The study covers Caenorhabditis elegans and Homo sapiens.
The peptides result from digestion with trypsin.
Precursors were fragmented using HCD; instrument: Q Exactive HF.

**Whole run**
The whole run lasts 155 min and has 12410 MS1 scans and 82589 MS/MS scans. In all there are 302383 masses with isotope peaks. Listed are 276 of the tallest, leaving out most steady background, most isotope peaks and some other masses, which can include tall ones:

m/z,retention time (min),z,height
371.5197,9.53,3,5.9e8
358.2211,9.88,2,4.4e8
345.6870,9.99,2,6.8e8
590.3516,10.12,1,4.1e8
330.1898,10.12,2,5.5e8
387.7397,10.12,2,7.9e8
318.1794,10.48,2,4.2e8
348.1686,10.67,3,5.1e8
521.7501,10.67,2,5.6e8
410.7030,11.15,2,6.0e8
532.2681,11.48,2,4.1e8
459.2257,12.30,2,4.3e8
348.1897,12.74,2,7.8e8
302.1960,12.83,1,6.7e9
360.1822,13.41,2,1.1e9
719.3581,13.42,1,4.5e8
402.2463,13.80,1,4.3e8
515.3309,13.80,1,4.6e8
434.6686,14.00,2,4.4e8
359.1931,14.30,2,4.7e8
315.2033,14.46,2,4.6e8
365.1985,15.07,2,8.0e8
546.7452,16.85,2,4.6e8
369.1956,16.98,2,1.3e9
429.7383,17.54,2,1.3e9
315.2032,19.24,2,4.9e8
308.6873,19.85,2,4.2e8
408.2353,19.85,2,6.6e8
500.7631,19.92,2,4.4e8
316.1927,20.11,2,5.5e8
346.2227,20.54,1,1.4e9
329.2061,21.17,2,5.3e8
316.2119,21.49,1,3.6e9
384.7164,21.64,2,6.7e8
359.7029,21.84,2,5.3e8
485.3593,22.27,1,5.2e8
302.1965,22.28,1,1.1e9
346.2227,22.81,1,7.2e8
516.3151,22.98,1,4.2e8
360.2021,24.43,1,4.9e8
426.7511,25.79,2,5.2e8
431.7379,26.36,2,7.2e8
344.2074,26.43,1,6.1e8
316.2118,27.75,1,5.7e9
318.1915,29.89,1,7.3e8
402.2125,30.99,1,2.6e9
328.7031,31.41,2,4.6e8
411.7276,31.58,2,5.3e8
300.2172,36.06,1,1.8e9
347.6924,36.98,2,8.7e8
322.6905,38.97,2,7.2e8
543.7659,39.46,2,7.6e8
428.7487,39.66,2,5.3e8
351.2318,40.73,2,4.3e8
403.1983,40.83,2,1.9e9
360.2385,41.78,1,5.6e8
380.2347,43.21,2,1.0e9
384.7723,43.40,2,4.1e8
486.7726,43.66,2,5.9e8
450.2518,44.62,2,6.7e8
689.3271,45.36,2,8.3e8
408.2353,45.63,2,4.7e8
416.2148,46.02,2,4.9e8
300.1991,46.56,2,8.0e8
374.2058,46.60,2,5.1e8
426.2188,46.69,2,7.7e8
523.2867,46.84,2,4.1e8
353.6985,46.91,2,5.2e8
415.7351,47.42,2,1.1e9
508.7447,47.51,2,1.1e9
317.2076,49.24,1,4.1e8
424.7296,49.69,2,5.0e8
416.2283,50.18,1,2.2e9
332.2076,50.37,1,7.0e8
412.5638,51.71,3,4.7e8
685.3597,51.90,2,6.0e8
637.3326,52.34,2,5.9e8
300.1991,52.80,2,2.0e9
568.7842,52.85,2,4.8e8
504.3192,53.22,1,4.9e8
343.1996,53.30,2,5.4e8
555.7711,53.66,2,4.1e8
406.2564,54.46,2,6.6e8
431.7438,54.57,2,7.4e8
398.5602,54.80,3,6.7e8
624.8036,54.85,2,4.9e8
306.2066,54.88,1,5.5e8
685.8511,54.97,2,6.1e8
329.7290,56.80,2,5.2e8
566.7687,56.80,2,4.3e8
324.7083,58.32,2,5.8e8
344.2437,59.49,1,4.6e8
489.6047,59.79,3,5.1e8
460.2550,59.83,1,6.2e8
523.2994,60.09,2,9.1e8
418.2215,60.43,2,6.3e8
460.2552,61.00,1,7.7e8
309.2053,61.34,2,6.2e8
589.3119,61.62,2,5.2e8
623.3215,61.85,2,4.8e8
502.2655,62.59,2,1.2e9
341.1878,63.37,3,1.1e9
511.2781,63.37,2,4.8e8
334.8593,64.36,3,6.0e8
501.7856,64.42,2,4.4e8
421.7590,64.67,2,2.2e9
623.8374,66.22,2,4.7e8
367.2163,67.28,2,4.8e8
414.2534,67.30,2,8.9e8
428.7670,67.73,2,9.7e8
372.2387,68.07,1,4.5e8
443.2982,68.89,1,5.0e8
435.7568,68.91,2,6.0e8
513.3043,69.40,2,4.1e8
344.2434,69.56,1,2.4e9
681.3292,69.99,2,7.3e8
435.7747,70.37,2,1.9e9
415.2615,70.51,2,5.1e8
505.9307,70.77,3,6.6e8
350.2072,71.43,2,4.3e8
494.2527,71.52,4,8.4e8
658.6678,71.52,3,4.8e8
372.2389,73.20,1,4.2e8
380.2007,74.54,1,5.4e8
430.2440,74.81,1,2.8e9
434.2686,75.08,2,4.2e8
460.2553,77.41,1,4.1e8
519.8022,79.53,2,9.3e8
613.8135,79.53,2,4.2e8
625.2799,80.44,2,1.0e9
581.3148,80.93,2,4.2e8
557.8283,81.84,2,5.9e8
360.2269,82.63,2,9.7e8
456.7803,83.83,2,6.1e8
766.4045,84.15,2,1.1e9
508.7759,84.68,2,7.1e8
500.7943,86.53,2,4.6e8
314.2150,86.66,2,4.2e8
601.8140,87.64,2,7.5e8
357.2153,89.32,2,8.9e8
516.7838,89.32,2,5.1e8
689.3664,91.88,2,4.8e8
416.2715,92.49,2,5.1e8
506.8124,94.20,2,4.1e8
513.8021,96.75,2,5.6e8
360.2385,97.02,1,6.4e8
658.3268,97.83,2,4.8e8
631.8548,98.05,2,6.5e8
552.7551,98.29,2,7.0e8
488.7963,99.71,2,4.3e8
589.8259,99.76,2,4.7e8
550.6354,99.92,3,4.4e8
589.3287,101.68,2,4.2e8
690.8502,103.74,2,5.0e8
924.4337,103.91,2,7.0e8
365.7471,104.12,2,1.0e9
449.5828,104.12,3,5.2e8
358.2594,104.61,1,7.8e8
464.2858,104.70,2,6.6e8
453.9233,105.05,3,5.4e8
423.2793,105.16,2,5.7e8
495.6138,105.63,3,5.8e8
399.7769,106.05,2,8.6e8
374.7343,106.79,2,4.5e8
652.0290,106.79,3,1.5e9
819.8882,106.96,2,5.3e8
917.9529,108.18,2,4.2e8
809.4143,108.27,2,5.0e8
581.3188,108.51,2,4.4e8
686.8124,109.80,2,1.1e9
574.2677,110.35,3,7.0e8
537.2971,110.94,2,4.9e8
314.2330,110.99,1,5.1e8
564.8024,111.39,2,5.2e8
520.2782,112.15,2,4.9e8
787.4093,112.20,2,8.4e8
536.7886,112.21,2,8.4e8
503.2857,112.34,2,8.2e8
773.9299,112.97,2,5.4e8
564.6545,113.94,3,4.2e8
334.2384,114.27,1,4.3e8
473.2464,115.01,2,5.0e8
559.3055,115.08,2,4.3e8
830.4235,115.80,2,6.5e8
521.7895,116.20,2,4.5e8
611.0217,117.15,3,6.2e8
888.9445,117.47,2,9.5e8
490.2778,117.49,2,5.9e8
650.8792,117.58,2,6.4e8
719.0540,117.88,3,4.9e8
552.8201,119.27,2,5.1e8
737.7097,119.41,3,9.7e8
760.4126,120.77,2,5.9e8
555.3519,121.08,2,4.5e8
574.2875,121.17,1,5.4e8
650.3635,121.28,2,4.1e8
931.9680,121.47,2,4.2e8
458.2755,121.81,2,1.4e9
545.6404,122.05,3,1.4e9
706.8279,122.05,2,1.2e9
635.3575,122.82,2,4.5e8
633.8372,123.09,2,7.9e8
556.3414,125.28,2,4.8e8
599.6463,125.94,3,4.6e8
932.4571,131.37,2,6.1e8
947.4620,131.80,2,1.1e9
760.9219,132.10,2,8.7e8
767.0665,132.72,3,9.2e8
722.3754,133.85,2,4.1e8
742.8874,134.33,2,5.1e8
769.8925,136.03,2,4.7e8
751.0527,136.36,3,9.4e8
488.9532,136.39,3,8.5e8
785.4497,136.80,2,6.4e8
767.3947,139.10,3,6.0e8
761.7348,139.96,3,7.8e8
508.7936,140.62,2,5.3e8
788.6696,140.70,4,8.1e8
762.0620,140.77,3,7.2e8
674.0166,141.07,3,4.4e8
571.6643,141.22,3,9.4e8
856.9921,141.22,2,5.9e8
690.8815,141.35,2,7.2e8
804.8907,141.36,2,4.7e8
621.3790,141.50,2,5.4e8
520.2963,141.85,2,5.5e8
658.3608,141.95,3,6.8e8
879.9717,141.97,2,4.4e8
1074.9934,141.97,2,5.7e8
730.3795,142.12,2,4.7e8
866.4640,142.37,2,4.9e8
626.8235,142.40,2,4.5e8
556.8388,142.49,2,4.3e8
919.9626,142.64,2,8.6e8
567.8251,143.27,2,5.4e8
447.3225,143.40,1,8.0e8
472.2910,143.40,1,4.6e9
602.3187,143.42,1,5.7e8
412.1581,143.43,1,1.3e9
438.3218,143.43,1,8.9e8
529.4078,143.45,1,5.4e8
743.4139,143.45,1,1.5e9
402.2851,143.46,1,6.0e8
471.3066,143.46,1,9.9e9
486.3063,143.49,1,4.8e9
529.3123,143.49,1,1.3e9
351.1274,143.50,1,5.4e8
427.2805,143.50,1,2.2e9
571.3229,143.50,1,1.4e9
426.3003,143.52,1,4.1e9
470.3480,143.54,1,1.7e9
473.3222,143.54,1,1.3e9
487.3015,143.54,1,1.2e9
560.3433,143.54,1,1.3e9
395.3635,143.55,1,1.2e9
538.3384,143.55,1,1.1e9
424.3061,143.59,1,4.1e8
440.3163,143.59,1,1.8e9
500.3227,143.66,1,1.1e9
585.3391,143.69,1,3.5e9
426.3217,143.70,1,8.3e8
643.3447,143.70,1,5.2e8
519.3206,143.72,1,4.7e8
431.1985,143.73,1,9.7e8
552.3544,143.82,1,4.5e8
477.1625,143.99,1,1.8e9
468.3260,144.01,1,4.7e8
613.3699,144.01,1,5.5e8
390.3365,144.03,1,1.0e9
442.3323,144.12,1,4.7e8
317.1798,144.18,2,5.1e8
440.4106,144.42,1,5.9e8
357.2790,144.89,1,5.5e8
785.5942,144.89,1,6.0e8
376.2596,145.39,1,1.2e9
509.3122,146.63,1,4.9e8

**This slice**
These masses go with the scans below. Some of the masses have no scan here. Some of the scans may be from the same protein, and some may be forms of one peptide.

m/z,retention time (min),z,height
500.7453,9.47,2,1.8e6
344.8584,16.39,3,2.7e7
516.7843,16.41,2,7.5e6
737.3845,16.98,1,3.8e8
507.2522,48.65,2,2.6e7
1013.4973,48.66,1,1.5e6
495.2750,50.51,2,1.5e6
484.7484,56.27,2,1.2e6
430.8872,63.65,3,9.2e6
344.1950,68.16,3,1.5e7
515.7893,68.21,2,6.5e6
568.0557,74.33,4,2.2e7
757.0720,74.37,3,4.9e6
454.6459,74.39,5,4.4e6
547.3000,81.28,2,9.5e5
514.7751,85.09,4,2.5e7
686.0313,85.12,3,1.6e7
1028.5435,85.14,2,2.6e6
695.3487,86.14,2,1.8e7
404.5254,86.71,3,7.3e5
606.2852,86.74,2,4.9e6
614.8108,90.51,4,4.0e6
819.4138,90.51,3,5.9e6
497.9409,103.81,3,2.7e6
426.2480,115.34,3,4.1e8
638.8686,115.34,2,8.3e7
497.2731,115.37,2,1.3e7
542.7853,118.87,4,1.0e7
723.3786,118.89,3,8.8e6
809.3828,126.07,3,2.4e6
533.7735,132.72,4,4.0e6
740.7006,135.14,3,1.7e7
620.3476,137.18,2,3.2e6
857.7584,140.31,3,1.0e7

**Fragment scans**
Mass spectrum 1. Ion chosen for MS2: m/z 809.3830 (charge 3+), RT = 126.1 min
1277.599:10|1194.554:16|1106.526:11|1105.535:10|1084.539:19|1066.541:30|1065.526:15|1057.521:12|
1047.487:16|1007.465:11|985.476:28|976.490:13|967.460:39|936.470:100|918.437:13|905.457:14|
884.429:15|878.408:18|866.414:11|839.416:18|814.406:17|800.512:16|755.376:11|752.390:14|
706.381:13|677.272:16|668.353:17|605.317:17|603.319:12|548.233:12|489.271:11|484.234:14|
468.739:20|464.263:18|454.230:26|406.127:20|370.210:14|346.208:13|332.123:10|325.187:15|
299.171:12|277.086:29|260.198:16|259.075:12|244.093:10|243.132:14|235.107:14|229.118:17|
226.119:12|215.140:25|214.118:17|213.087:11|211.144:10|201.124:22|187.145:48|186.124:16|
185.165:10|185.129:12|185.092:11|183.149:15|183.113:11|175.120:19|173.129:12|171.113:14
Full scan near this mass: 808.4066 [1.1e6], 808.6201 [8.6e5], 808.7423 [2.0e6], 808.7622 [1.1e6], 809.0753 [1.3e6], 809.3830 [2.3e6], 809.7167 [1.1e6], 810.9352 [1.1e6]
Fragment annotation: int TV-28 at 173.129, int TV-18 at 183.113, int PS at 185.092, a2 at 186.124, int TV at 201.124, b2 at 214.118, int EI-28 at 215.140, int FS at 235.107, int EI at 243.132, int M[+15.9949]E-18 at 259.075, y2 at 260.198, int M[+15.9949]E at 277.086, int M[+15.9949]EE at 406.127, b4 at 464.263, y8^2 at 468.739, b9-18^2 at 484.234, int PSFTD at 548.233, y5 at 605.317, b6 at 668.353, y6 at 752.390, y7 at 839.416, b8-18 at 866.414, b8 at 884.429, y8 at 936.470, b9-18 at 967.460, b9 at 985.476, b10-18 at 1066.541, b10 at 1084.539, y10 at 1194.554, y11-64 at 1277.599
Hits: {"NVLHGFSETVM[+15.9949]EEPSFTDEIK at M+1": "secure"}

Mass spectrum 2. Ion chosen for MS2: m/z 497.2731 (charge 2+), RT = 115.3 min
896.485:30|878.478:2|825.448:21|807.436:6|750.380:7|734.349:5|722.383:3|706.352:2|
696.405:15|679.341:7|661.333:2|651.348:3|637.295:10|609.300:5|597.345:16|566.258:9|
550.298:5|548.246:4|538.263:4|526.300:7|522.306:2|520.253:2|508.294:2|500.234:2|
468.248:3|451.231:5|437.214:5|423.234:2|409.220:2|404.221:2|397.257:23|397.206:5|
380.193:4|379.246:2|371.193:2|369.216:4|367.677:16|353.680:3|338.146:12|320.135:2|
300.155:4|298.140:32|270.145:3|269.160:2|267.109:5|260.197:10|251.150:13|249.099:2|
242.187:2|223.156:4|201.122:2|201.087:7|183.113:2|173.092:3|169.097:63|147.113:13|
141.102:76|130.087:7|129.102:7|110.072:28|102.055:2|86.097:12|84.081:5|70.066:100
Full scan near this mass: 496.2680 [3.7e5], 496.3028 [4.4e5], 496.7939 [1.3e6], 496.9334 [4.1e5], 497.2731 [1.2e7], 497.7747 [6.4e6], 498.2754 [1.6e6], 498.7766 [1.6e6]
Fragment annotation: P immonium at 70.066, K-17 immonium at 84.081, L/I immonium at 86.097, E immonium at 102.055, H immonium at 110.072, y1-18 at 129.102, y1-17 at 130.087, a2 at 141.102, y1 at 147.113, b2 at 169.097, int AE-28 at 173.092, int AE at 201.087, int HL-28 at 223.156, y2-18 at 242.187, int EH-18 at 249.099, int HL at 251.150, y2 at 260.197, int EH at 267.109, a3 at 270.145, b3 at 298.140, int AEV at 300.155, int AEH-18 at 320.135, int AEH at 338.146, b7^2 at 367.677, a4 at 369.216, int AEVA at 371.193, y3-18 at 379.246, int EHL at 380.193, b4 at 397.206, y3 at 397.257, y7-18^2 at 404.221, int VAEH at 437.214, int AEHL at 451.231, b5 at 468.248, y4 at 526.300, y6 at 696.405, a7 at 706.352, b7 at 734.349, y7-18 at 807.436, y7 at 825.448, y8-18 at 878.478, y8 at 896.485
Hits: {"PAEVAEHLK": "secure"}

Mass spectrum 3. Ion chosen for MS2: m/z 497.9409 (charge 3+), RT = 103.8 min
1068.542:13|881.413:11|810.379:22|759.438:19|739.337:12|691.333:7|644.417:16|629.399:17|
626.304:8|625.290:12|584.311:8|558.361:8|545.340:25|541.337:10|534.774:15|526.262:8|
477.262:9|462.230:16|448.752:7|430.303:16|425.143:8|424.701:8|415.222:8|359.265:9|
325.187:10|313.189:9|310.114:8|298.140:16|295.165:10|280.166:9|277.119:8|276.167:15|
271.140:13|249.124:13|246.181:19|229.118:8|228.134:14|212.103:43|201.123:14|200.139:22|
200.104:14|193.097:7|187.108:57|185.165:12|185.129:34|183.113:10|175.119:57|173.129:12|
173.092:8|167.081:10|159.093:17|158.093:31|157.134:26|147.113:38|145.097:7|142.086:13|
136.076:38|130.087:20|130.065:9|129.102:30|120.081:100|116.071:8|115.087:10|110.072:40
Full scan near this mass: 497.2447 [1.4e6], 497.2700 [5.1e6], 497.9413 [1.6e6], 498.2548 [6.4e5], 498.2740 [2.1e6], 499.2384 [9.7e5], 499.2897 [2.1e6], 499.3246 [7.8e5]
Fragment annotation: F immonium at 120.081, y1-18 at 129.102, y1-17 at 130.087, y1 at 147.113, y2 at 246.181, a2 at 249.124, int AQA at 271.140, b2 at 277.119, int QAL at 313.189, y3 at 359.265, int K[+58.0055]LD at 415.222, y4 at 430.303, y5-17 at 541.337, y5 at 558.361, y6 at 629.399, b5 at 691.333
Hits: {"FEK[+58.0055]LDATAQALVK": "favoured"}

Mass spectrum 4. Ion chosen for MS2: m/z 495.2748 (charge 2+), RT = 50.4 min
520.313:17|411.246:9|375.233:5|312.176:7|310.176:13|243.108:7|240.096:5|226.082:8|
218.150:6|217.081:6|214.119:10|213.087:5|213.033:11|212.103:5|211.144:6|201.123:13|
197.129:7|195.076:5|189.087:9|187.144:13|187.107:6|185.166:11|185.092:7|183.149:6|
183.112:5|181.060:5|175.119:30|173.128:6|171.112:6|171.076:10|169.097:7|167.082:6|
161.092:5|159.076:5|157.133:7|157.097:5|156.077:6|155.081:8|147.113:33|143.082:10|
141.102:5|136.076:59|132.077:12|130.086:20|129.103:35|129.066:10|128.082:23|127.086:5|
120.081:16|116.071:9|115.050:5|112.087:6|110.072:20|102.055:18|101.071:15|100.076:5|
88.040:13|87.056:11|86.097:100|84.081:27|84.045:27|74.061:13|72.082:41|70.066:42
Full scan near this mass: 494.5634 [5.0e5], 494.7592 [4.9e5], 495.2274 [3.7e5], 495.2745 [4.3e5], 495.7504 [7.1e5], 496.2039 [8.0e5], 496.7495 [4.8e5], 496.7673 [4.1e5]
Fragment annotation: P immonium at 70.066, V immonium at 72.082, Q-17 immonium at 84.045, K-17 immonium at 84.081, L/I immonium at 86.097, a1 at 87.056, Q immonium at 101.071, y1-18 at 129.103, y1-17 at 130.086, Y immonium at 136.076, y1 at 147.113, b2-17 at 226.082, b2 at 243.108, y2 at 310.176, y4 at 520.313
Hits: {"NQQVPLYK": "probable"}

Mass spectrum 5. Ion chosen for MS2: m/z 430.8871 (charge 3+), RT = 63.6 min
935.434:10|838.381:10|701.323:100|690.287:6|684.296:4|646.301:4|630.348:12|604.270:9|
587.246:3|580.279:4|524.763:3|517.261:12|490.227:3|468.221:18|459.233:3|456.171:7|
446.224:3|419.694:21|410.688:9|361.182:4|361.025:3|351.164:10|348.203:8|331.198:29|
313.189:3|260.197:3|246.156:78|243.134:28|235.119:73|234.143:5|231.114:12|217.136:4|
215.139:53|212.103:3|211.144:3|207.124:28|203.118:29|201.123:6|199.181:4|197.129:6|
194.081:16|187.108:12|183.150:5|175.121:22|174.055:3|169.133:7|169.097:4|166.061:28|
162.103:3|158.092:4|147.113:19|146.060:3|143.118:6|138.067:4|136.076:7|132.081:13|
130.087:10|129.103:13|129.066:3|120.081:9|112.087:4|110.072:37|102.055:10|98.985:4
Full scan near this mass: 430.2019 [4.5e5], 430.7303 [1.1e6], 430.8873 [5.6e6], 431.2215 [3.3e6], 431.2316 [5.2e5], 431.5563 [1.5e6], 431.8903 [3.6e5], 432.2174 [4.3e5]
Fragment annotation: E immonium at 102.055, H immonium at 110.072, R-17 immonium at 112.087, y1-17 at 158.092, y1 at 175.121, int LP-28 at 183.150, int PH-28 at 207.124, int LP at 211.144, int PN at 212.103, a2 at 215.139, int PH at 235.119, b2 at 243.134, y2 at 246.156, int LPH at 348.203, y6^2 at 351.164, y3 at 361.182, y7-18^2 at 410.688, y7^2 at 419.694, int PNED at 456.171, y8^2 at 468.221, y4 at 490.227, y9^2 at 524.763, y10-18^2 at 580.279, y5-17 at 587.246, y5 at 604.270, y6-17 at 684.296, int PHPNED at 690.287, y6 at 701.323, y7 at 838.381, y8 at 935.434
Hits: {"IELPHPNEDAR": "secure"}

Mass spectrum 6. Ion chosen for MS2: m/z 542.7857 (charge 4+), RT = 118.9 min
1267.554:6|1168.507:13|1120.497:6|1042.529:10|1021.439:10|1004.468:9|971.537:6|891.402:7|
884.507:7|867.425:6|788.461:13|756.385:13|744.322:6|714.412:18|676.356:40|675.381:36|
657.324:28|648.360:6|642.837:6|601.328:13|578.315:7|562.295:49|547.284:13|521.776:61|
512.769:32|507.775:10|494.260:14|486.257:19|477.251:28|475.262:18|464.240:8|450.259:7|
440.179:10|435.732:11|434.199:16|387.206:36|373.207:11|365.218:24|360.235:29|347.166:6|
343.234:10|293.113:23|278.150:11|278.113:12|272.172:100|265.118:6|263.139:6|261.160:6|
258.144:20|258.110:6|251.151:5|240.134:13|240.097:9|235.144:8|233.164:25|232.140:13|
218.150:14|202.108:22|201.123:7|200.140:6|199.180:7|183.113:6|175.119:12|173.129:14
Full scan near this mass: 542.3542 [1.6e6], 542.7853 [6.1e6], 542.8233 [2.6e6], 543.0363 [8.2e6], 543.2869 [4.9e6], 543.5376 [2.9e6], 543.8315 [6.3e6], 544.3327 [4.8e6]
Fragment annotation: y3^2 at 183.113, y2-18 at 200.140, y2-17 at 201.123, y2 at 218.150, y3 at 365.218, b7^2 at 387.206, b8^2 at 435.732, int YEF at 440.179, b4 at 450.259, b9-18^2 at 477.251, b9^2 at 486.257, y4 at 494.260, b10-18^2 at 512.769, b10^2 at 521.776, b11^2 at 578.315, b12^2 at 642.837, a6 at 648.360, y5 at 657.324, b6 at 676.356, y6 at 756.385, y7-17 at 867.425
Hits: {"GHRVPEPPTAIEQVYEFAK": "secure"}

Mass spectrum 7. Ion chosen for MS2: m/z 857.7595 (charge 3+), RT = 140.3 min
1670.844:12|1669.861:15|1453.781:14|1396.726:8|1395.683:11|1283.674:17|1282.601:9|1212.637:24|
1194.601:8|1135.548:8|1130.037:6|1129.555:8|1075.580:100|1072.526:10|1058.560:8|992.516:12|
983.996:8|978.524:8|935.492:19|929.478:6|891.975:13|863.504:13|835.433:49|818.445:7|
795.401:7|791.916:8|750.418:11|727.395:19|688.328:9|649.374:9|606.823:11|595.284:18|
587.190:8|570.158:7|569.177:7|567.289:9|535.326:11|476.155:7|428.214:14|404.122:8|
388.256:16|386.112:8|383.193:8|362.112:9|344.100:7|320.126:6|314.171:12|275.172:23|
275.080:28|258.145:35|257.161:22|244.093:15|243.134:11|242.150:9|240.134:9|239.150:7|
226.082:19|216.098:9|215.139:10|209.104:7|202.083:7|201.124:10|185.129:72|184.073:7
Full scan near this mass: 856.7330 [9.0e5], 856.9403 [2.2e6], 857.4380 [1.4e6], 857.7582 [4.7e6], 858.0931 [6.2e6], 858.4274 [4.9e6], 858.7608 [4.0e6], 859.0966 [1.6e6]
Fragment annotation: int NS-18 at 184.073, b2 at 185.129, int SI at 201.124, int NS at 202.083, int AH at 209.104, int LT at 215.139, int TN at 216.098, int EN-18 at 226.082, int LQ at 242.150, int LE at 243.134, int EN at 244.093, y2-18 at 257.161, y2-17 at 258.145, int NC[+57.0215] at 275.080, y2 at 275.172, b3 at 314.171, int C[+57.0215]NS-18 at 344.100, int C[+57.0215]NS at 362.112, int ENC[+57.0215]-18 at 386.112, y3 at 388.256, int ENC[+57.0215] at 404.122, b4 at 428.214, int NC[+57.0215]NS at 476.155, y4 at 535.326, y10^2 at 606.823, y5 at 649.374, int PDLTNF at 688.328, y13^2 at 727.395, y6 at 750.418, y14^2 at 791.916, y15^2 at 835.433, y7 at 863.504, y16^2 at 891.975, y17^2 at 935.492, y8 at 978.524, y18-17^2 at 983.996, y18^2 at 992.516, y9-17 at 1058.560, y19^2 at 1072.526, y9 at 1075.580, y20^2 at 1129.555, y10 at 1212.637, y11 at 1283.674, y13 at 1453.781, y15 at 1669.861
Hits: {"ALENC[+57.0215]NSISEGLAHPDLTNFLQK": "secure"}

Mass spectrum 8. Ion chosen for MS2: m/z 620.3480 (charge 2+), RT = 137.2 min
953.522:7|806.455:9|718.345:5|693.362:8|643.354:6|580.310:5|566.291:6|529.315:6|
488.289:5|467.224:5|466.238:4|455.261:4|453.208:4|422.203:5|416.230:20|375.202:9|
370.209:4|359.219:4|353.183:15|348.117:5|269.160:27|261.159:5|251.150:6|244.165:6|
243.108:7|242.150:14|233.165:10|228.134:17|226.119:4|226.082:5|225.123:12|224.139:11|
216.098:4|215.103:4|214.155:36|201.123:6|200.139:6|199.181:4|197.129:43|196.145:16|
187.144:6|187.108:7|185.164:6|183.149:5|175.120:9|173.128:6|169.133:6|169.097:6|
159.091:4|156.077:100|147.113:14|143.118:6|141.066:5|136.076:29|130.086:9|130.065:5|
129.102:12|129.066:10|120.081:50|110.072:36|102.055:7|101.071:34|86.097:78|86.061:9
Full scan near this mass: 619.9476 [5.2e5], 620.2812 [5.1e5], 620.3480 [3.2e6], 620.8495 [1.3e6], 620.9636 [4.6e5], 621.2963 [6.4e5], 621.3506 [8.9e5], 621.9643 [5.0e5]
Fragment annotation: L/I immonium at 86.097, a1 at 101.071, H immonium at 110.072, F immonium at 120.081, y1 at 156.077, int NL-28 at 200.139, a2 at 214.155, b2-18 at 224.139, b2-17 at 225.123, int NL at 228.134, int IF-28 at 233.165, b2 at 242.150, int QN at 243.108, y2-18 at 251.150, int IF at 261.159, y2 at 269.160, b3-17 at 353.183, b3 at 370.209, int NIF at 375.202, y3 at 416.230, int NLNI at 455.261, b4-18 at 466.238, b4-17 at 467.224, int LNIF at 488.289, y4 at 529.315, b5-17 at 580.310, y5 at 643.354, b7-18 at 806.455, b8-18 at 953.522
Hits: {"QLQNLNIFLH": "secure"}

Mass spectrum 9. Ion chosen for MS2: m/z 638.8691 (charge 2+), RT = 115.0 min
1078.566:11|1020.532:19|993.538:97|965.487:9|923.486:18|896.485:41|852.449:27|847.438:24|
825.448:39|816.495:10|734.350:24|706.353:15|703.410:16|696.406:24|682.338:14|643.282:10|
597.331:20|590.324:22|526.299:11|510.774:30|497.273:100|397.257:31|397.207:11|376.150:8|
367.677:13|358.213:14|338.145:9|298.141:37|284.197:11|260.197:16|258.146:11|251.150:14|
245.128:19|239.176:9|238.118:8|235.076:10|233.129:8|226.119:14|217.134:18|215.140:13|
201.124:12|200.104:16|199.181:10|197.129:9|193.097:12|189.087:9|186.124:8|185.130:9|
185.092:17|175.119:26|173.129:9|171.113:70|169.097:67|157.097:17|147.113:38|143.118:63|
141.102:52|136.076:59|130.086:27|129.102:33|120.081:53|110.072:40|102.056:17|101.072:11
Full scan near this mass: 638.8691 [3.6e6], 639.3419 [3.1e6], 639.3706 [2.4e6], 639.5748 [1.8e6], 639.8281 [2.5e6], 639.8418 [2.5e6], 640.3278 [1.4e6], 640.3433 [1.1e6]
Relative to scan 2, this peptide measures about 283.19 Da heavier. The two peak together, so the shorter may have broken off the longer in the ion source. Shared peaks include that scan's y1, y2, y3, y4, y6, y7 and y8.
Fragment annotation: E immonium at 102.056, H immonium at 110.072, y1-18 at 129.102, y1-17 at 130.086, int PA-28 at 141.102, a2 at 143.118, y1 at 147.113, int PA at 169.097, b2 at 171.113, int HL at 251.150, y2 at 260.197, b3 at 284.197, int PAE at 298.141, int AEH at 338.145, int PAEV at 397.207, y3 at 397.257, y9^2 at 497.273, y4 at 526.299, y5 at 597.331, y6 at 696.406, y7 at 825.448, y8 at 896.485, y9 at 993.538
Hits: {"GLIPAEVAEHLK": "secure"}

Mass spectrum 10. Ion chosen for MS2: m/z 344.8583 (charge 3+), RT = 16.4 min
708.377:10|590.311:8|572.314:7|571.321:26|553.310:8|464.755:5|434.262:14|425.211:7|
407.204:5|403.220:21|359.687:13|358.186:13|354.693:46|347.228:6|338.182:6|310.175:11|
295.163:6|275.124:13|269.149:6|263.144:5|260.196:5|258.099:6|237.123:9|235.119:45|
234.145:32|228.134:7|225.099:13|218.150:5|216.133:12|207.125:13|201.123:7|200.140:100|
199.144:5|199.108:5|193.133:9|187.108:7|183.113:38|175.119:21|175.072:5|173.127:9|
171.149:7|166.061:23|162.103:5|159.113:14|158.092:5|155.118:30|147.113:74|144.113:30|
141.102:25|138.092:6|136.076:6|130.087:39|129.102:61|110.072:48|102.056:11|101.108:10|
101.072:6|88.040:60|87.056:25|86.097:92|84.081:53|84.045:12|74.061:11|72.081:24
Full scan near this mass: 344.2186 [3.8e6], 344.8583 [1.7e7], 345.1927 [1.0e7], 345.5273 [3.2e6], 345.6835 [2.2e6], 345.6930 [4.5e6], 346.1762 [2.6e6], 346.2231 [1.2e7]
Fragment annotation: y1^2 at 74.061, K-17 immonium at 84.081, L/I immonium at 86.097, a1 at 87.056, K immonium at 101.108, H immonium at 110.072, y1-18 at 129.102, y1-17 at 130.087, y1 at 147.113, int SL-28 at 173.127, int SL-18 at 183.113, a2 at 200.140, int SL at 201.123, int PH-28 at 207.125, y2-18 at 216.133, int HS at 225.099, b2 at 228.134, y2 at 234.145, int PH at 235.119, y7^3 at 269.149, int HH at 275.124, int HSL at 338.182, y3 at 347.228, y6^2 at 354.693, y7^2 at 403.220, int HSLS at 425.211, y4 at 434.262, y5-18 at 553.310, y5 at 571.321, y6 at 708.377
Hits: {"NLPHHSLSK": "secure"}

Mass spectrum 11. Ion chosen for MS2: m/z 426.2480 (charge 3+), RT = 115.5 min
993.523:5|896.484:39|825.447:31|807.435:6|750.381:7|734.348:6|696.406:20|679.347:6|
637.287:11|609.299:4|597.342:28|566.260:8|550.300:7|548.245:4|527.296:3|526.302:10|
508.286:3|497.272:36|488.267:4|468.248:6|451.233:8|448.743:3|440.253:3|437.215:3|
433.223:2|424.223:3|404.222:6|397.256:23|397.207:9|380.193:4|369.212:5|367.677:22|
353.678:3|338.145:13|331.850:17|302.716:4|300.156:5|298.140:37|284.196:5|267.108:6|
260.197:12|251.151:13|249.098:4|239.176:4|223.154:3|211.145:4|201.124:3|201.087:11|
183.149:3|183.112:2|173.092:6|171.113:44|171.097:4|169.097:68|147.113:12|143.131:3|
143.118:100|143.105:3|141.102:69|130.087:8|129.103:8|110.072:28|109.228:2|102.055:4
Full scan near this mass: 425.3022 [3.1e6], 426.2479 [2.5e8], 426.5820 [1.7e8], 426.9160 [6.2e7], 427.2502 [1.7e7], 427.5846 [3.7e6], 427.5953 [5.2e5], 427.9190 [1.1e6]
The same neutral mass as scan 9, in a different charge state. Shared peaks include scan 9's y2, y3, y4, y5, y6, y7, y8 and y9^2.
Fragment annotation: E immonium at 102.055, H immonium at 110.072, y1-18 at 129.103, y1-17 at 130.087, int PA-28 at 141.102, a2 at 143.118, y1 at 147.113, int PA at 169.097, b2 at 171.113, int AE-28 at 173.092, int IP-28 at 183.149, int AE at 201.087, int IP at 211.145, int HL-28 at 223.154, int EH-18 at 249.098, int HL at 251.151, y2 at 260.197, int EH at 267.108, b3 at 284.196, int PAE at 298.140, int AEV at 300.156, y9^3 at 331.850, int AEH at 338.145, int EHL at 380.193, int PAEV at 397.207, y3 at 397.256, y7-18^2 at 404.222, int VAEH at 437.215, y8^2 at 448.743, int AEHL at 451.233, int PAEVA at 468.248, y9-18^2 at 488.267, y9^2 at 497.272, y4-18 at 508.286, y4 at 526.302, y5 at 597.342, y6 at 696.406, y7-18 at 807.435, y7 at 825.447, y8 at 896.484
Hits: {"GLIPAEVAEHLK": "secure"}

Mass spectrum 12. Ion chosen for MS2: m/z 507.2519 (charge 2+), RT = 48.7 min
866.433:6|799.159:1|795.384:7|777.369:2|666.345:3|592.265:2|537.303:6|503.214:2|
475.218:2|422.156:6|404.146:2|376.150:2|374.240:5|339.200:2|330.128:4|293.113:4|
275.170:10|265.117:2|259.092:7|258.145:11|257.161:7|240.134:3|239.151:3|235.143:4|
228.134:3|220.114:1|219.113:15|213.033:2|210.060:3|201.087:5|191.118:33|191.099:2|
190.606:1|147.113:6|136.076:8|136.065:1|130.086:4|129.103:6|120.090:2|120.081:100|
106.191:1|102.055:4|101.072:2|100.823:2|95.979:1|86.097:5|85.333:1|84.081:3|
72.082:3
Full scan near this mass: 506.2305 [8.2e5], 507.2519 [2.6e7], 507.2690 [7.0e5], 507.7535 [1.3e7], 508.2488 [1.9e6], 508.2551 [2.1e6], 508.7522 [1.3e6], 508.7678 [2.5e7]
Fragment annotation: V immonium at 72.082, K-17 immonium at 84.081, Q immonium at 101.072, E immonium at 102.055, F immonium at 120.081, y1-18 at 129.103, y1-17 at 130.086, Y immonium at 136.076, y1 at 147.113, a2 at 191.118, int AE at 201.087, b2 at 219.113, int VQ at 228.134, y2-18 at 257.161, y2-17 at 258.145, int EE at 259.092, int EY-28 at 265.117, y2 at 275.170, int EY at 293.113, int AEE at 330.128, y3 at 374.240, int EEY-18 at 404.146, int EEY at 422.156, y4 at 537.303, y5 at 666.345, y6-18 at 777.369, y6 at 795.384, y7 at 866.433
Hits: {"FAEEYVQK": "secure"}

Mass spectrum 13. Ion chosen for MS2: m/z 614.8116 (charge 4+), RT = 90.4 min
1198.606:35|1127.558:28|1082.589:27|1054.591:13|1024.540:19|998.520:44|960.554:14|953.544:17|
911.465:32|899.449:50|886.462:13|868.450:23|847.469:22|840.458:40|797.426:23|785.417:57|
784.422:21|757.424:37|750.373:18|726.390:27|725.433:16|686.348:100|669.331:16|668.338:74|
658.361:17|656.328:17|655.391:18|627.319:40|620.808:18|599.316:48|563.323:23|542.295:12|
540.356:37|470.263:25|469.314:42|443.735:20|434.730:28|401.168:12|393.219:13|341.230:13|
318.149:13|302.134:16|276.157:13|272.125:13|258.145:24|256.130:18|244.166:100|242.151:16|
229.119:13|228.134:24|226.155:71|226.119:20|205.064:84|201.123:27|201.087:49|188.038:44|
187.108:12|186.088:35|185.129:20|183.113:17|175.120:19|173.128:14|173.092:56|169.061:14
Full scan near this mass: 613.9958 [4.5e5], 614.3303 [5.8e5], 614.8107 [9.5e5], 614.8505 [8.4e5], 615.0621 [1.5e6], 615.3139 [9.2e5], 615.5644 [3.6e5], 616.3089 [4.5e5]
Fragment annotation: int TA at 173.092, int VT-28 at 173.128, int VT-18 at 183.113, int LA at 185.129, int SV at 187.108, int AE at 201.087, int VT at 201.123, y2-18 at 226.155, int EV at 229.119, y2 at 244.166, int AEA at 272.125, int TAE at 302.134, b3 at 341.230, int AEAE at 401.168, b8-18^2 at 434.730, b8^2 at 443.735, y4 at 469.314, y5 at 540.356, b5 at 599.316, b12-18^2 at 620.808, b13-18^2 at 656.328, b6-18 at 668.338, b6-17 at 669.331, b6 at 686.348, y14^2 at 750.373, a7 at 757.424, y7 at 784.422, b7 at 785.417, b8-18 at 868.450, b8 at 886.462, y8 at 899.449, y9 at 998.520, y10 at 1127.558, y11 at 1198.606
Hits: {"RLAEESVTATAEAEVDEDAPKPK": "secure"}

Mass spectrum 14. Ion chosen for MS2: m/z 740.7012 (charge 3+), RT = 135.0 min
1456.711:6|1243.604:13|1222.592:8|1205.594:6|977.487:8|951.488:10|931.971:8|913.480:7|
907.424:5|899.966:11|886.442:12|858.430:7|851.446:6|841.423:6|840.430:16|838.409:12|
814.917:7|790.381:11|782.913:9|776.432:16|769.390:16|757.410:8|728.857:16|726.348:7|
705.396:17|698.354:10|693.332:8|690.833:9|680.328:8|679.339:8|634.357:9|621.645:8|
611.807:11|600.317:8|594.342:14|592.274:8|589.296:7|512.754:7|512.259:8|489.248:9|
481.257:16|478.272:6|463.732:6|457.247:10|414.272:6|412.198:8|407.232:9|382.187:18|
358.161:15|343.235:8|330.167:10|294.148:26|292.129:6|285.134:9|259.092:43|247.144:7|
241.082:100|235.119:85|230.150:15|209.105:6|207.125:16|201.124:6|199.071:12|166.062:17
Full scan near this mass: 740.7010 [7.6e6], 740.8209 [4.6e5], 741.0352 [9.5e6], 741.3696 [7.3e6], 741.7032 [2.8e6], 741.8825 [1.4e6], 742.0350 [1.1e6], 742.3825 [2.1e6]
Fragment annotation: int PH-28 at 207.125, int HA at 209.105, y2-64 at 230.150, int PH at 235.119, b2-18 at 241.082, int FV at 247.144, b2 at 259.092, int HF at 285.134, int AGY at 292.129, y2 at 294.148, a3 at 330.167, y3-64 at 343.235, b3 at 358.161, int PHF at 382.187, y3 at 407.232, y4-64 at 414.272, y9-64^2 at 457.247, y4 at 478.272, int VPHF at 481.257, y9^2 at 489.248, b5 at 592.274, int PHFVL at 594.342, y16^3 at 621.645, y6-64 at 634.357, b11^2 at 690.833, y6 at 698.354, y7-64 at 705.396, b12^2 at 726.348, y7 at 769.390, y8-64 at 776.432, y14-64^2 at 782.913, b14^2 at 790.381, y14^2 at 814.917, b7 at 838.409, y8 at 840.430, y16-64^2 at 899.966, b16^2 at 907.424, y16^2 at 931.971, b8 at 951.488, y9 at 977.487, y11-64 at 1205.594, b10 at 1243.604
Hits: {"[+42.0106]-SEVPHFVLYEHAAGYALM[+15.9949]K": "secure"}

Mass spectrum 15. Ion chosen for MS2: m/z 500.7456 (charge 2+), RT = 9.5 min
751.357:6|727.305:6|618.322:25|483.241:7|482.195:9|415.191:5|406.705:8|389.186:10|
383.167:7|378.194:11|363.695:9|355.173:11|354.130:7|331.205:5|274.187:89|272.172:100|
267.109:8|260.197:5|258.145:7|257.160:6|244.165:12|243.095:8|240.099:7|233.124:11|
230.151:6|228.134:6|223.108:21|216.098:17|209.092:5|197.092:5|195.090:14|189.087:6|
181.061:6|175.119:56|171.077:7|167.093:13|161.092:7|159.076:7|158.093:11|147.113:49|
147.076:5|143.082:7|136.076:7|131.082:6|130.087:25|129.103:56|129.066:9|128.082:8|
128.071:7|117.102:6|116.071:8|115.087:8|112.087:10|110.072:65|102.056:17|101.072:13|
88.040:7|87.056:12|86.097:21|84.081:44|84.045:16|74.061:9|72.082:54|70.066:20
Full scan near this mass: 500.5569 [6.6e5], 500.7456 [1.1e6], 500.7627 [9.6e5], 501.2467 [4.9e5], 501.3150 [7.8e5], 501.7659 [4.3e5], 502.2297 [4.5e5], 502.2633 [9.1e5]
Fragment annotation: V immonium at 72.082, T immonium at 74.061, D immonium at 88.040, H immonium at 110.072, R-17 immonium at 112.087, y1-17 at 158.093, a2 at 161.092, b2-18 at 171.077, y1 at 175.119, b2 at 189.087, y2-17 at 257.160, y2 at 274.187, a4 at 355.173, y7^2 at 378.194, b4 at 383.167, y8^2 at 406.705, y6 at 618.322, b8 at 727.305
Hits: {"STGHGATDVR": "secure"}

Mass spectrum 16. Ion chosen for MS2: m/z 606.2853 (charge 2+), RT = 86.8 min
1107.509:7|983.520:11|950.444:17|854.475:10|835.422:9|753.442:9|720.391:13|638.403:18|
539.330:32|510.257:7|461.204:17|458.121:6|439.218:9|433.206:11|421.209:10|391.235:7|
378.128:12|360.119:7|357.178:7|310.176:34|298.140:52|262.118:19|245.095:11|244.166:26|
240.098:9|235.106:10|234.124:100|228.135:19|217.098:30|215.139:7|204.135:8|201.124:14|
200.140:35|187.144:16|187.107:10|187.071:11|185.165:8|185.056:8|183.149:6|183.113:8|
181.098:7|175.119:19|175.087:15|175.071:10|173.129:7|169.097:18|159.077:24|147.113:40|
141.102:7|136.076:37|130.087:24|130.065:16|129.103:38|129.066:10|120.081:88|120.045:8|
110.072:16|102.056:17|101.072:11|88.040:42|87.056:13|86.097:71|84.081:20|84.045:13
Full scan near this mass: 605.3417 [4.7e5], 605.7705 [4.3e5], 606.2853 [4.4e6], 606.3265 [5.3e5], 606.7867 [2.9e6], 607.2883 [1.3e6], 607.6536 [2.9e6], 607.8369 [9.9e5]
Fragment annotation: E-18 immonium at 84.045, K-17 immonium at 84.081, L/I immonium at 86.097, a1 at 87.056, D immonium at 88.040, E immonium at 102.056, F immonium at 120.081, y1-18 at 129.103, y1-17 at 130.087, Y immonium at 136.076, int PA-28 at 141.102, y1 at 147.113, int PA at 169.097, a2 at 234.124, b2-17 at 245.095, b2 at 262.118, int PAE at 298.140, y2 at 310.176, b3-17 at 360.119, int FDD at 378.128, y3-18 at 421.209, y3 at 439.218, int PAEY at 461.204, y4 at 510.257, y6 at 720.391, y7 at 835.422, y8 at 950.444
Hits: {"NFDDIPAEYK": "secure"}

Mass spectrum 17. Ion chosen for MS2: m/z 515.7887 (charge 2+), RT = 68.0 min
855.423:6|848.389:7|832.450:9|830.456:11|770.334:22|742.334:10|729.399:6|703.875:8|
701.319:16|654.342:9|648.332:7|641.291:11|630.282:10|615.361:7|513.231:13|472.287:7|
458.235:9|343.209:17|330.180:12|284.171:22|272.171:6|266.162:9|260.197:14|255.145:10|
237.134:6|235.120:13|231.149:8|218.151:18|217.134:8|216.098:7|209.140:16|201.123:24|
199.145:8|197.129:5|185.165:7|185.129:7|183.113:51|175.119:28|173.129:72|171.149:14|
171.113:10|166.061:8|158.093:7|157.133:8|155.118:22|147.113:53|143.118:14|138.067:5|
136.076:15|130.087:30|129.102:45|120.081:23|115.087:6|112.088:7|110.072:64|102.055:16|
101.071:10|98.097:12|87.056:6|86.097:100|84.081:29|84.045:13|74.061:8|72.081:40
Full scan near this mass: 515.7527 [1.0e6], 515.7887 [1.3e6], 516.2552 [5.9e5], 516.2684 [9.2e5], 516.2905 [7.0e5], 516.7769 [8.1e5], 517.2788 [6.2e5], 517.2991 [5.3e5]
Fragment annotation: T immonium at 74.061, K-17 immonium at 84.081, L/I immonium at 86.097, N immonium at 87.056, H immonium at 110.072, F immonium at 120.081, y1-18 at 129.102, y1-17 at 130.087, y1 at 147.113, int AL-28 at 157.133, a2 at 173.129, b2-18 at 183.113, int AL at 185.129, b2 at 201.123, int TN at 216.098, y2-18 at 266.162, y2 at 284.171, y5 at 615.361, y6 at 729.399, y7 at 830.456
Hits: {"SLTNFALHK": "secure"}

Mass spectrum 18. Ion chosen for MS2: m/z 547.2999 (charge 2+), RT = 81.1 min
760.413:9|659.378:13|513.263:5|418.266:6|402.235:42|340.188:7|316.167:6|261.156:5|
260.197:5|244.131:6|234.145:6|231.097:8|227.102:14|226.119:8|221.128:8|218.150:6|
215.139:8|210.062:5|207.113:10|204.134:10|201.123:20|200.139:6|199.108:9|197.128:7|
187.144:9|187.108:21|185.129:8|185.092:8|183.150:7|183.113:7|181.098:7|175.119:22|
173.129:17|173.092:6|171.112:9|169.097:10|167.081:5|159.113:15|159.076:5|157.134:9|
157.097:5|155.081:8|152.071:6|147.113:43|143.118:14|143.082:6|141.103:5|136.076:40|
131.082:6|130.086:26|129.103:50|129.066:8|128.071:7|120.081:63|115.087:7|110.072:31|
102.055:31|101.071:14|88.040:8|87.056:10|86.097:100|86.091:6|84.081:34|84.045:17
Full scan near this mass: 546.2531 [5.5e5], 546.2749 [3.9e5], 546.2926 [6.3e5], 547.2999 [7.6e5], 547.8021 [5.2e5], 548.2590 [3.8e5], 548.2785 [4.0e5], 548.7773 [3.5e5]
Fragment annotation: K-17 immonium at 84.081, L/I immonium at 86.097, F immonium at 120.081, y1-18 at 129.103, y1-17 at 130.086, y1 at 147.113, a2 at 159.113, b2-18 at 169.097, b2 at 187.108, y2 at 204.134, b3-18 at 316.167, y4 at 402.235, y7 at 659.378
Hits: {"VSFTGSIPTGK": "secure"}

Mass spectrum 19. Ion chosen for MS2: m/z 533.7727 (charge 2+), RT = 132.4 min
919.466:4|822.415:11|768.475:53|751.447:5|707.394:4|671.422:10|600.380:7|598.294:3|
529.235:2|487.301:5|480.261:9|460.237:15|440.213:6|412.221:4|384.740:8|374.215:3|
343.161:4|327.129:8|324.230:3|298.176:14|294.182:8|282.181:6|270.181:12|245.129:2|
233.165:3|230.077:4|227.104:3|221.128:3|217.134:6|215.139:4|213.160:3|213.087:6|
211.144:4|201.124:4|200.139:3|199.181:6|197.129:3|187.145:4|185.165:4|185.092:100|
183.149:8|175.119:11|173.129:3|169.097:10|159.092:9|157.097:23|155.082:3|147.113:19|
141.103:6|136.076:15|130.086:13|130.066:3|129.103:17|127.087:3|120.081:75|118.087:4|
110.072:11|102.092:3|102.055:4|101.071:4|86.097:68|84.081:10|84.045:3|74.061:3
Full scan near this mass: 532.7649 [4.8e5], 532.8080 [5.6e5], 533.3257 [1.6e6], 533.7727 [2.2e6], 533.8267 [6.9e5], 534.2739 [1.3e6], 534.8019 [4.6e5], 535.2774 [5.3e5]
Fragment annotation: K-17 immonium at 84.081, L/I immonium at 86.097, F immonium at 120.081, y1-18 at 129.103, y1-17 at 130.086, y1 at 147.113, W immonium at 159.092, a2 at 217.134, b2 at 245.129, y2 at 294.182, int PDN at 327.129, int DNI at 343.161, int PDNI at 440.213, y7^2 at 460.237, y3 at 480.261, y5 at 707.394, y6 at 822.415, y7 at 919.466
Hits: {"FPDNIWFK": "secure"}

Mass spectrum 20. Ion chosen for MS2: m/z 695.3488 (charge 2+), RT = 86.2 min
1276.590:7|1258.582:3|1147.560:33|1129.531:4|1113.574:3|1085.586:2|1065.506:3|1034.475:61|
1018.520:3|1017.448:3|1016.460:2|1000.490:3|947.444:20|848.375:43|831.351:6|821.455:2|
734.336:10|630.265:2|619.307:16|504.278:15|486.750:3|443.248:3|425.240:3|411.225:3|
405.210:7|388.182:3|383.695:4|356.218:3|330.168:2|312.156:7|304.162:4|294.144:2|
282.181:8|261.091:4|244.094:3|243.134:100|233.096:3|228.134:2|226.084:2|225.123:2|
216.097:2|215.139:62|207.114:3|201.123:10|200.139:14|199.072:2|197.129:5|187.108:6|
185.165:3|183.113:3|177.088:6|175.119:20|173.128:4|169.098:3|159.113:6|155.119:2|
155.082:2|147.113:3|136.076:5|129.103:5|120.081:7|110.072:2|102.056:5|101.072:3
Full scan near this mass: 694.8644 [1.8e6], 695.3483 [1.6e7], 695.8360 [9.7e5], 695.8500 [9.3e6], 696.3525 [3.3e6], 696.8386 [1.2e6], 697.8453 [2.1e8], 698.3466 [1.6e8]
Fragment annotation: E immonium at 102.056, int SV-28 at 159.113, int SV-18 at 169.098, int IS-28 at 173.128, y1 at 175.119, int IS-18 at 183.113, int SV at 187.108, int IS at 201.123, a2 at 215.139, b2-18 at 225.123, b2 at 243.134, y2 at 304.162, int EIS-18 at 312.156, int EIS at 330.168, b3 at 356.218, y3-17 at 388.182, y3 at 405.210, b4-18 at 425.240, b4 at 443.248, y4 at 504.278, y5 at 619.307, y6 at 734.336, y7-17 at 831.351, y7 at 848.375, y8 at 947.444, y9-18 at 1016.460, y9-17 at 1017.448, y9 at 1034.475, y10 at 1147.560, y11-18 at 1258.582
Hits: {"IEISVNDDVTER": "secure"}

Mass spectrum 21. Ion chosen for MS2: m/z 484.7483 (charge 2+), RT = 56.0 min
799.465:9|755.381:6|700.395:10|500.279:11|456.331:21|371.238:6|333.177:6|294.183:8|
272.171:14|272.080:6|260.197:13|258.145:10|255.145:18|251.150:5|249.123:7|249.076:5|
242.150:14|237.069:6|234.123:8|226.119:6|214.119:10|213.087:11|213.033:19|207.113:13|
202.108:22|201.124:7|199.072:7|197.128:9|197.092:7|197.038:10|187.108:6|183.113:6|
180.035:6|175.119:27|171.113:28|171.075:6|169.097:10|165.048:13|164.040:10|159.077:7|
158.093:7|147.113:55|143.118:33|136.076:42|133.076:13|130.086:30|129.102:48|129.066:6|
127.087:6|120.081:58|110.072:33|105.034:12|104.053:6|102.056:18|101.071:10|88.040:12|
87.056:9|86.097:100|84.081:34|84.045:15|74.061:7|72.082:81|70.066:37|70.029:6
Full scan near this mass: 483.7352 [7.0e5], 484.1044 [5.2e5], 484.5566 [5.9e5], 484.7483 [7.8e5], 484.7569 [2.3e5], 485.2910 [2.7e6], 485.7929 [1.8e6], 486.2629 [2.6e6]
Fragment annotation: V immonium at 72.082, T immonium at 74.061, K-17 immonium at 84.081, N immonium at 87.056, M immonium at 104.053, F immonium at 120.081, y1-18 at 129.102, y1-17 at 130.086, y1 at 147.113, b2-17 at 197.092, b2 at 214.119, y2 at 294.183, y7 at 755.381
Hits: {"VNTSAMAFK": "probable"}

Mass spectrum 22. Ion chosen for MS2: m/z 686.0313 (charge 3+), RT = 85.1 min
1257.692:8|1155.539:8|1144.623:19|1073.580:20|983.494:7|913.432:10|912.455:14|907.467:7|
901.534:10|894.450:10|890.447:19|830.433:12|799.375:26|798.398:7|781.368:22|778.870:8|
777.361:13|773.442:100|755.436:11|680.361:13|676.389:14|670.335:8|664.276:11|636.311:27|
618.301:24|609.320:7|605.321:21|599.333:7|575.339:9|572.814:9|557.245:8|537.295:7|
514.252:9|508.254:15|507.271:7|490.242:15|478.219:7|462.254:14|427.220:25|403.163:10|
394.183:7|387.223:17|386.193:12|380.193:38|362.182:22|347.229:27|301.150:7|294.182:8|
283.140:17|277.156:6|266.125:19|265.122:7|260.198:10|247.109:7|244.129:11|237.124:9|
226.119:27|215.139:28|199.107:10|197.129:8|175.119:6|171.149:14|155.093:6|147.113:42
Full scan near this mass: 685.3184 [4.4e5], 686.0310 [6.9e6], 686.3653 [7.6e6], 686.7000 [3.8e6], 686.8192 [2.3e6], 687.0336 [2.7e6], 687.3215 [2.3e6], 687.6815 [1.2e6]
Fragment annotation: y1 at 147.113, int PT at 199.107, a2 at 215.139, int DK at 244.129, y2 at 260.198, int HQ at 266.125, int YL at 277.156, int GDK at 301.150, y3 at 347.229, b3-18 at 362.182, b3 at 380.193, y7^2 at 387.223, int HQQ at 394.183, int PTLD at 427.220, y4 at 462.254, b4-18 at 490.242, int LHQQ at 507.271, b4 at 508.254, int PTLDS at 514.252, y10^2 at 537.295, int HQQY at 557.245, y11^2 at 572.814, y5 at 575.339, y16^3 at 605.321, b5-18 at 618.301, b5 at 636.311, y6 at 676.389, prec-17^3 at 680.361, y7-18 at 755.436, y7 at 773.442, b6-18 at 781.368, b6 at 799.375, y15-17^2 at 830.433, b7-18 at 894.450, y8 at 901.534, y16^2 at 907.467, b7 at 912.455, b8 at 983.494, y10 at 1073.580, y11 at 1144.623, b10 at 1155.539, y12 at 1257.692
Hits: {"ELHQQYLAGDKPTLDSLK": "secure"}

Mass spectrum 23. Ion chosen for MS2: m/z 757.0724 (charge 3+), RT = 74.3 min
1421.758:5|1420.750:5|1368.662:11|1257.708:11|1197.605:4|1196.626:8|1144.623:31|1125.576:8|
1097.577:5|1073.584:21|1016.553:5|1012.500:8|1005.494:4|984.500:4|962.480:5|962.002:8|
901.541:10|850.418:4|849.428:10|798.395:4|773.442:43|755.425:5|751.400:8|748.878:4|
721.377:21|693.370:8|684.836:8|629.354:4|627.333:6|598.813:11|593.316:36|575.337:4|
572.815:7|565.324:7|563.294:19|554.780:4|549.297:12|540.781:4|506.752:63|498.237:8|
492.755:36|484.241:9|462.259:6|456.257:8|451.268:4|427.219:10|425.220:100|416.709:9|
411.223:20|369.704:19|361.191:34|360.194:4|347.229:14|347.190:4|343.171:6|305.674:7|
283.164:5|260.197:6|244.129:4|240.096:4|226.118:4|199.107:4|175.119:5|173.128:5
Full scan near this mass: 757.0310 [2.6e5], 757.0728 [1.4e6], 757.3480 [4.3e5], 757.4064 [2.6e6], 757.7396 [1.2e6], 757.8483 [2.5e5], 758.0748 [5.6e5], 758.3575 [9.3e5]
Relative to scan 22, the neutral mass is about 213.12 Da heavier. Recurring here: that scan's y4, y5, y7, y8, y10, y11, y11^2 and y12. Shifted by that mass: that scan's b3 to 593.316 (b5 here), b4 to 721.377 (b6 here), b5 to 849.428 (b7 here), b6 to 1012.500 (b8 here), b7 to 1125.576 (b9 here).
Fragment annotation: int PT at 199.107, int DK at 244.129, y2 at 260.197, b3 at 343.171, y3 at 347.229, b6^2 at 361.191, b7-17^2 at 416.709, b7^2 at 425.220, int PTLD at 427.219, y8^2 at 451.268, b4 at 456.257, y4 at 462.259, b8-17^2 at 498.237, b8^2 at 506.752, b9-17^2 at 554.780, b9^2 at 563.294, a5 at 565.324, y11^2 at 572.815, y5 at 575.337, b5 at 593.316, b10^2 at 598.813, b11^2 at 627.333, y12^2 at 629.354, b12^2 at 684.836, b6 at 721.377, b13^2 at 748.878, prec-17^3 at 751.400, y7-18 at 755.425, y7 at 773.442, b7 at 849.428, y8 at 901.541, b17^2 at 962.002, a8 at 984.500, b18^2 at 1005.494, b8 at 1012.500, y9 at 1016.553, y10 at 1073.584, y19-18^2 at 1097.577, b9 at 1125.576, y11 at 1144.623, b10 at 1196.626, y12 at 1257.708, b12 at 1368.662, y13 at 1420.750, y13 isotope at 1421.758
Hits: {"GRELHQQYLAGDKPTLDSLK": "secure"}

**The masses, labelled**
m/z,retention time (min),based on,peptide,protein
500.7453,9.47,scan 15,STGHGATDVR,snf-6
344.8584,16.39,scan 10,NLPHHSLSK,nol-56
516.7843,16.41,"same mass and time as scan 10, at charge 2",NLPHHSLSK,nol-56
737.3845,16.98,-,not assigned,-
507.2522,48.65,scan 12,FAEEYVQK,cpn-1
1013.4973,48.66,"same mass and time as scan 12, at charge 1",FAEEYVQK,cpn-1
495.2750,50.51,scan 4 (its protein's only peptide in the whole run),NQQVPLYK,fmo-4 (rests on one peptide)
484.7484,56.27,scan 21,VNTSAMAFK,cpn-1
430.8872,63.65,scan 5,IELPHPNEDAR,rpt-5
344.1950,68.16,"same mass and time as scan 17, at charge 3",SLTNFALHK,Thioredoxin domain-containing protein (P91194)
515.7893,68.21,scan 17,SLTNFALHK,Thioredoxin domain-containing protein (P91194)
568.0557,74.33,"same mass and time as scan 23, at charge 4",GRELHQQYLAGDKPTLDSLK,far-2
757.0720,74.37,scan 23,GRELHQQYLAGDKPTLDSLK,far-2
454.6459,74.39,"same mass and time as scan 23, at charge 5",GRELHQQYLAGDKPTLDSLK,far-2
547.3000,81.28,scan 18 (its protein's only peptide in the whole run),VSFTGSIPTGK,alh-11 (rests on one peptide)
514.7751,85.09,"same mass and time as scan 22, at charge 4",ELHQQYLAGDKPTLDSLK,far-2
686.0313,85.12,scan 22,ELHQQYLAGDKPTLDSLK,far-2
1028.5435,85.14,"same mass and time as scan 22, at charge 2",ELHQQYLAGDKPTLDSLK,far-2
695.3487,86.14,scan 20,IEISVNDDVTER,Thioredoxin domain-containing protein (P91194)
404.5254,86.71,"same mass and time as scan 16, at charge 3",NFDDIPAEYK,far-2
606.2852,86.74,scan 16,NFDDIPAEYK,far-2
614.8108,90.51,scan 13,RLAEESVTATAEAEVDEDAPKPK,nol-56
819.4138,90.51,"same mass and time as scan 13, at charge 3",RLAEESVTATAEAEVDEDAPKPK,nol-56
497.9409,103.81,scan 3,FEK[+58.0055]LDATAQALVK (uncertain),"far-2, if the peptide is right"
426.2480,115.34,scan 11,GLIPAEVAEHLK,far-2
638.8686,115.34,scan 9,GLIPAEVAEHLK,far-2
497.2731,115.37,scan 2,PAEVAEHLK,far-2
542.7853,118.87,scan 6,GHRVPEPPTAIEQVYEFAK,Thioredoxin domain-containing protein (P91194)
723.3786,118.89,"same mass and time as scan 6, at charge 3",GHRVPEPPTAIEQVYEFAK,Thioredoxin domain-containing protein (P91194)
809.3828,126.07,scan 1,NVLHGFSETVM[+15.9949]EEPSFTDEIK at M+1,ugt-46
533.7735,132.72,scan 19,FPDNIWFK,Y17G7B.18
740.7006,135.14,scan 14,[+42.0106]-SEVPHFVLYEHAAGYALM[+15.9949]K,nol-56
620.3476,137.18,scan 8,QLQNLNIFLH,fecl-1
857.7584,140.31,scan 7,ALENC[+57.0215]NSISEGLAHPDLTNFLQK,nol-56

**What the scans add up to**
- Scans 2, 9, 11, 16, 22 and 23: 5 peptides of Fatty-acid and retinol-binding protein 2 (far-2, P34383). These scans cover residues 26-47 and 117-136 of its 182 residues. Scan 3 may belong here too.
- Scans 6, 17 and 20: 3 peptides of Thioredoxin domain-containing protein (CELE_D2092.4, P91194). These scans cover residues 244-255, 286-294 and 300-318 of its 363 residues.
- Scans 7, 10, 13 and 14: 4 peptides of Nucleolar protein 56 (nol-56, Q21276). These scans cover residues 2-20, 62-84, 138-146 and 454-476 of its 486 residues.
- Scans 12 and 21: 2 peptides of CPN-1 (cpn-1, G5EFB5). These scans cover residues 81-89 and 100-107 of its 192 residues.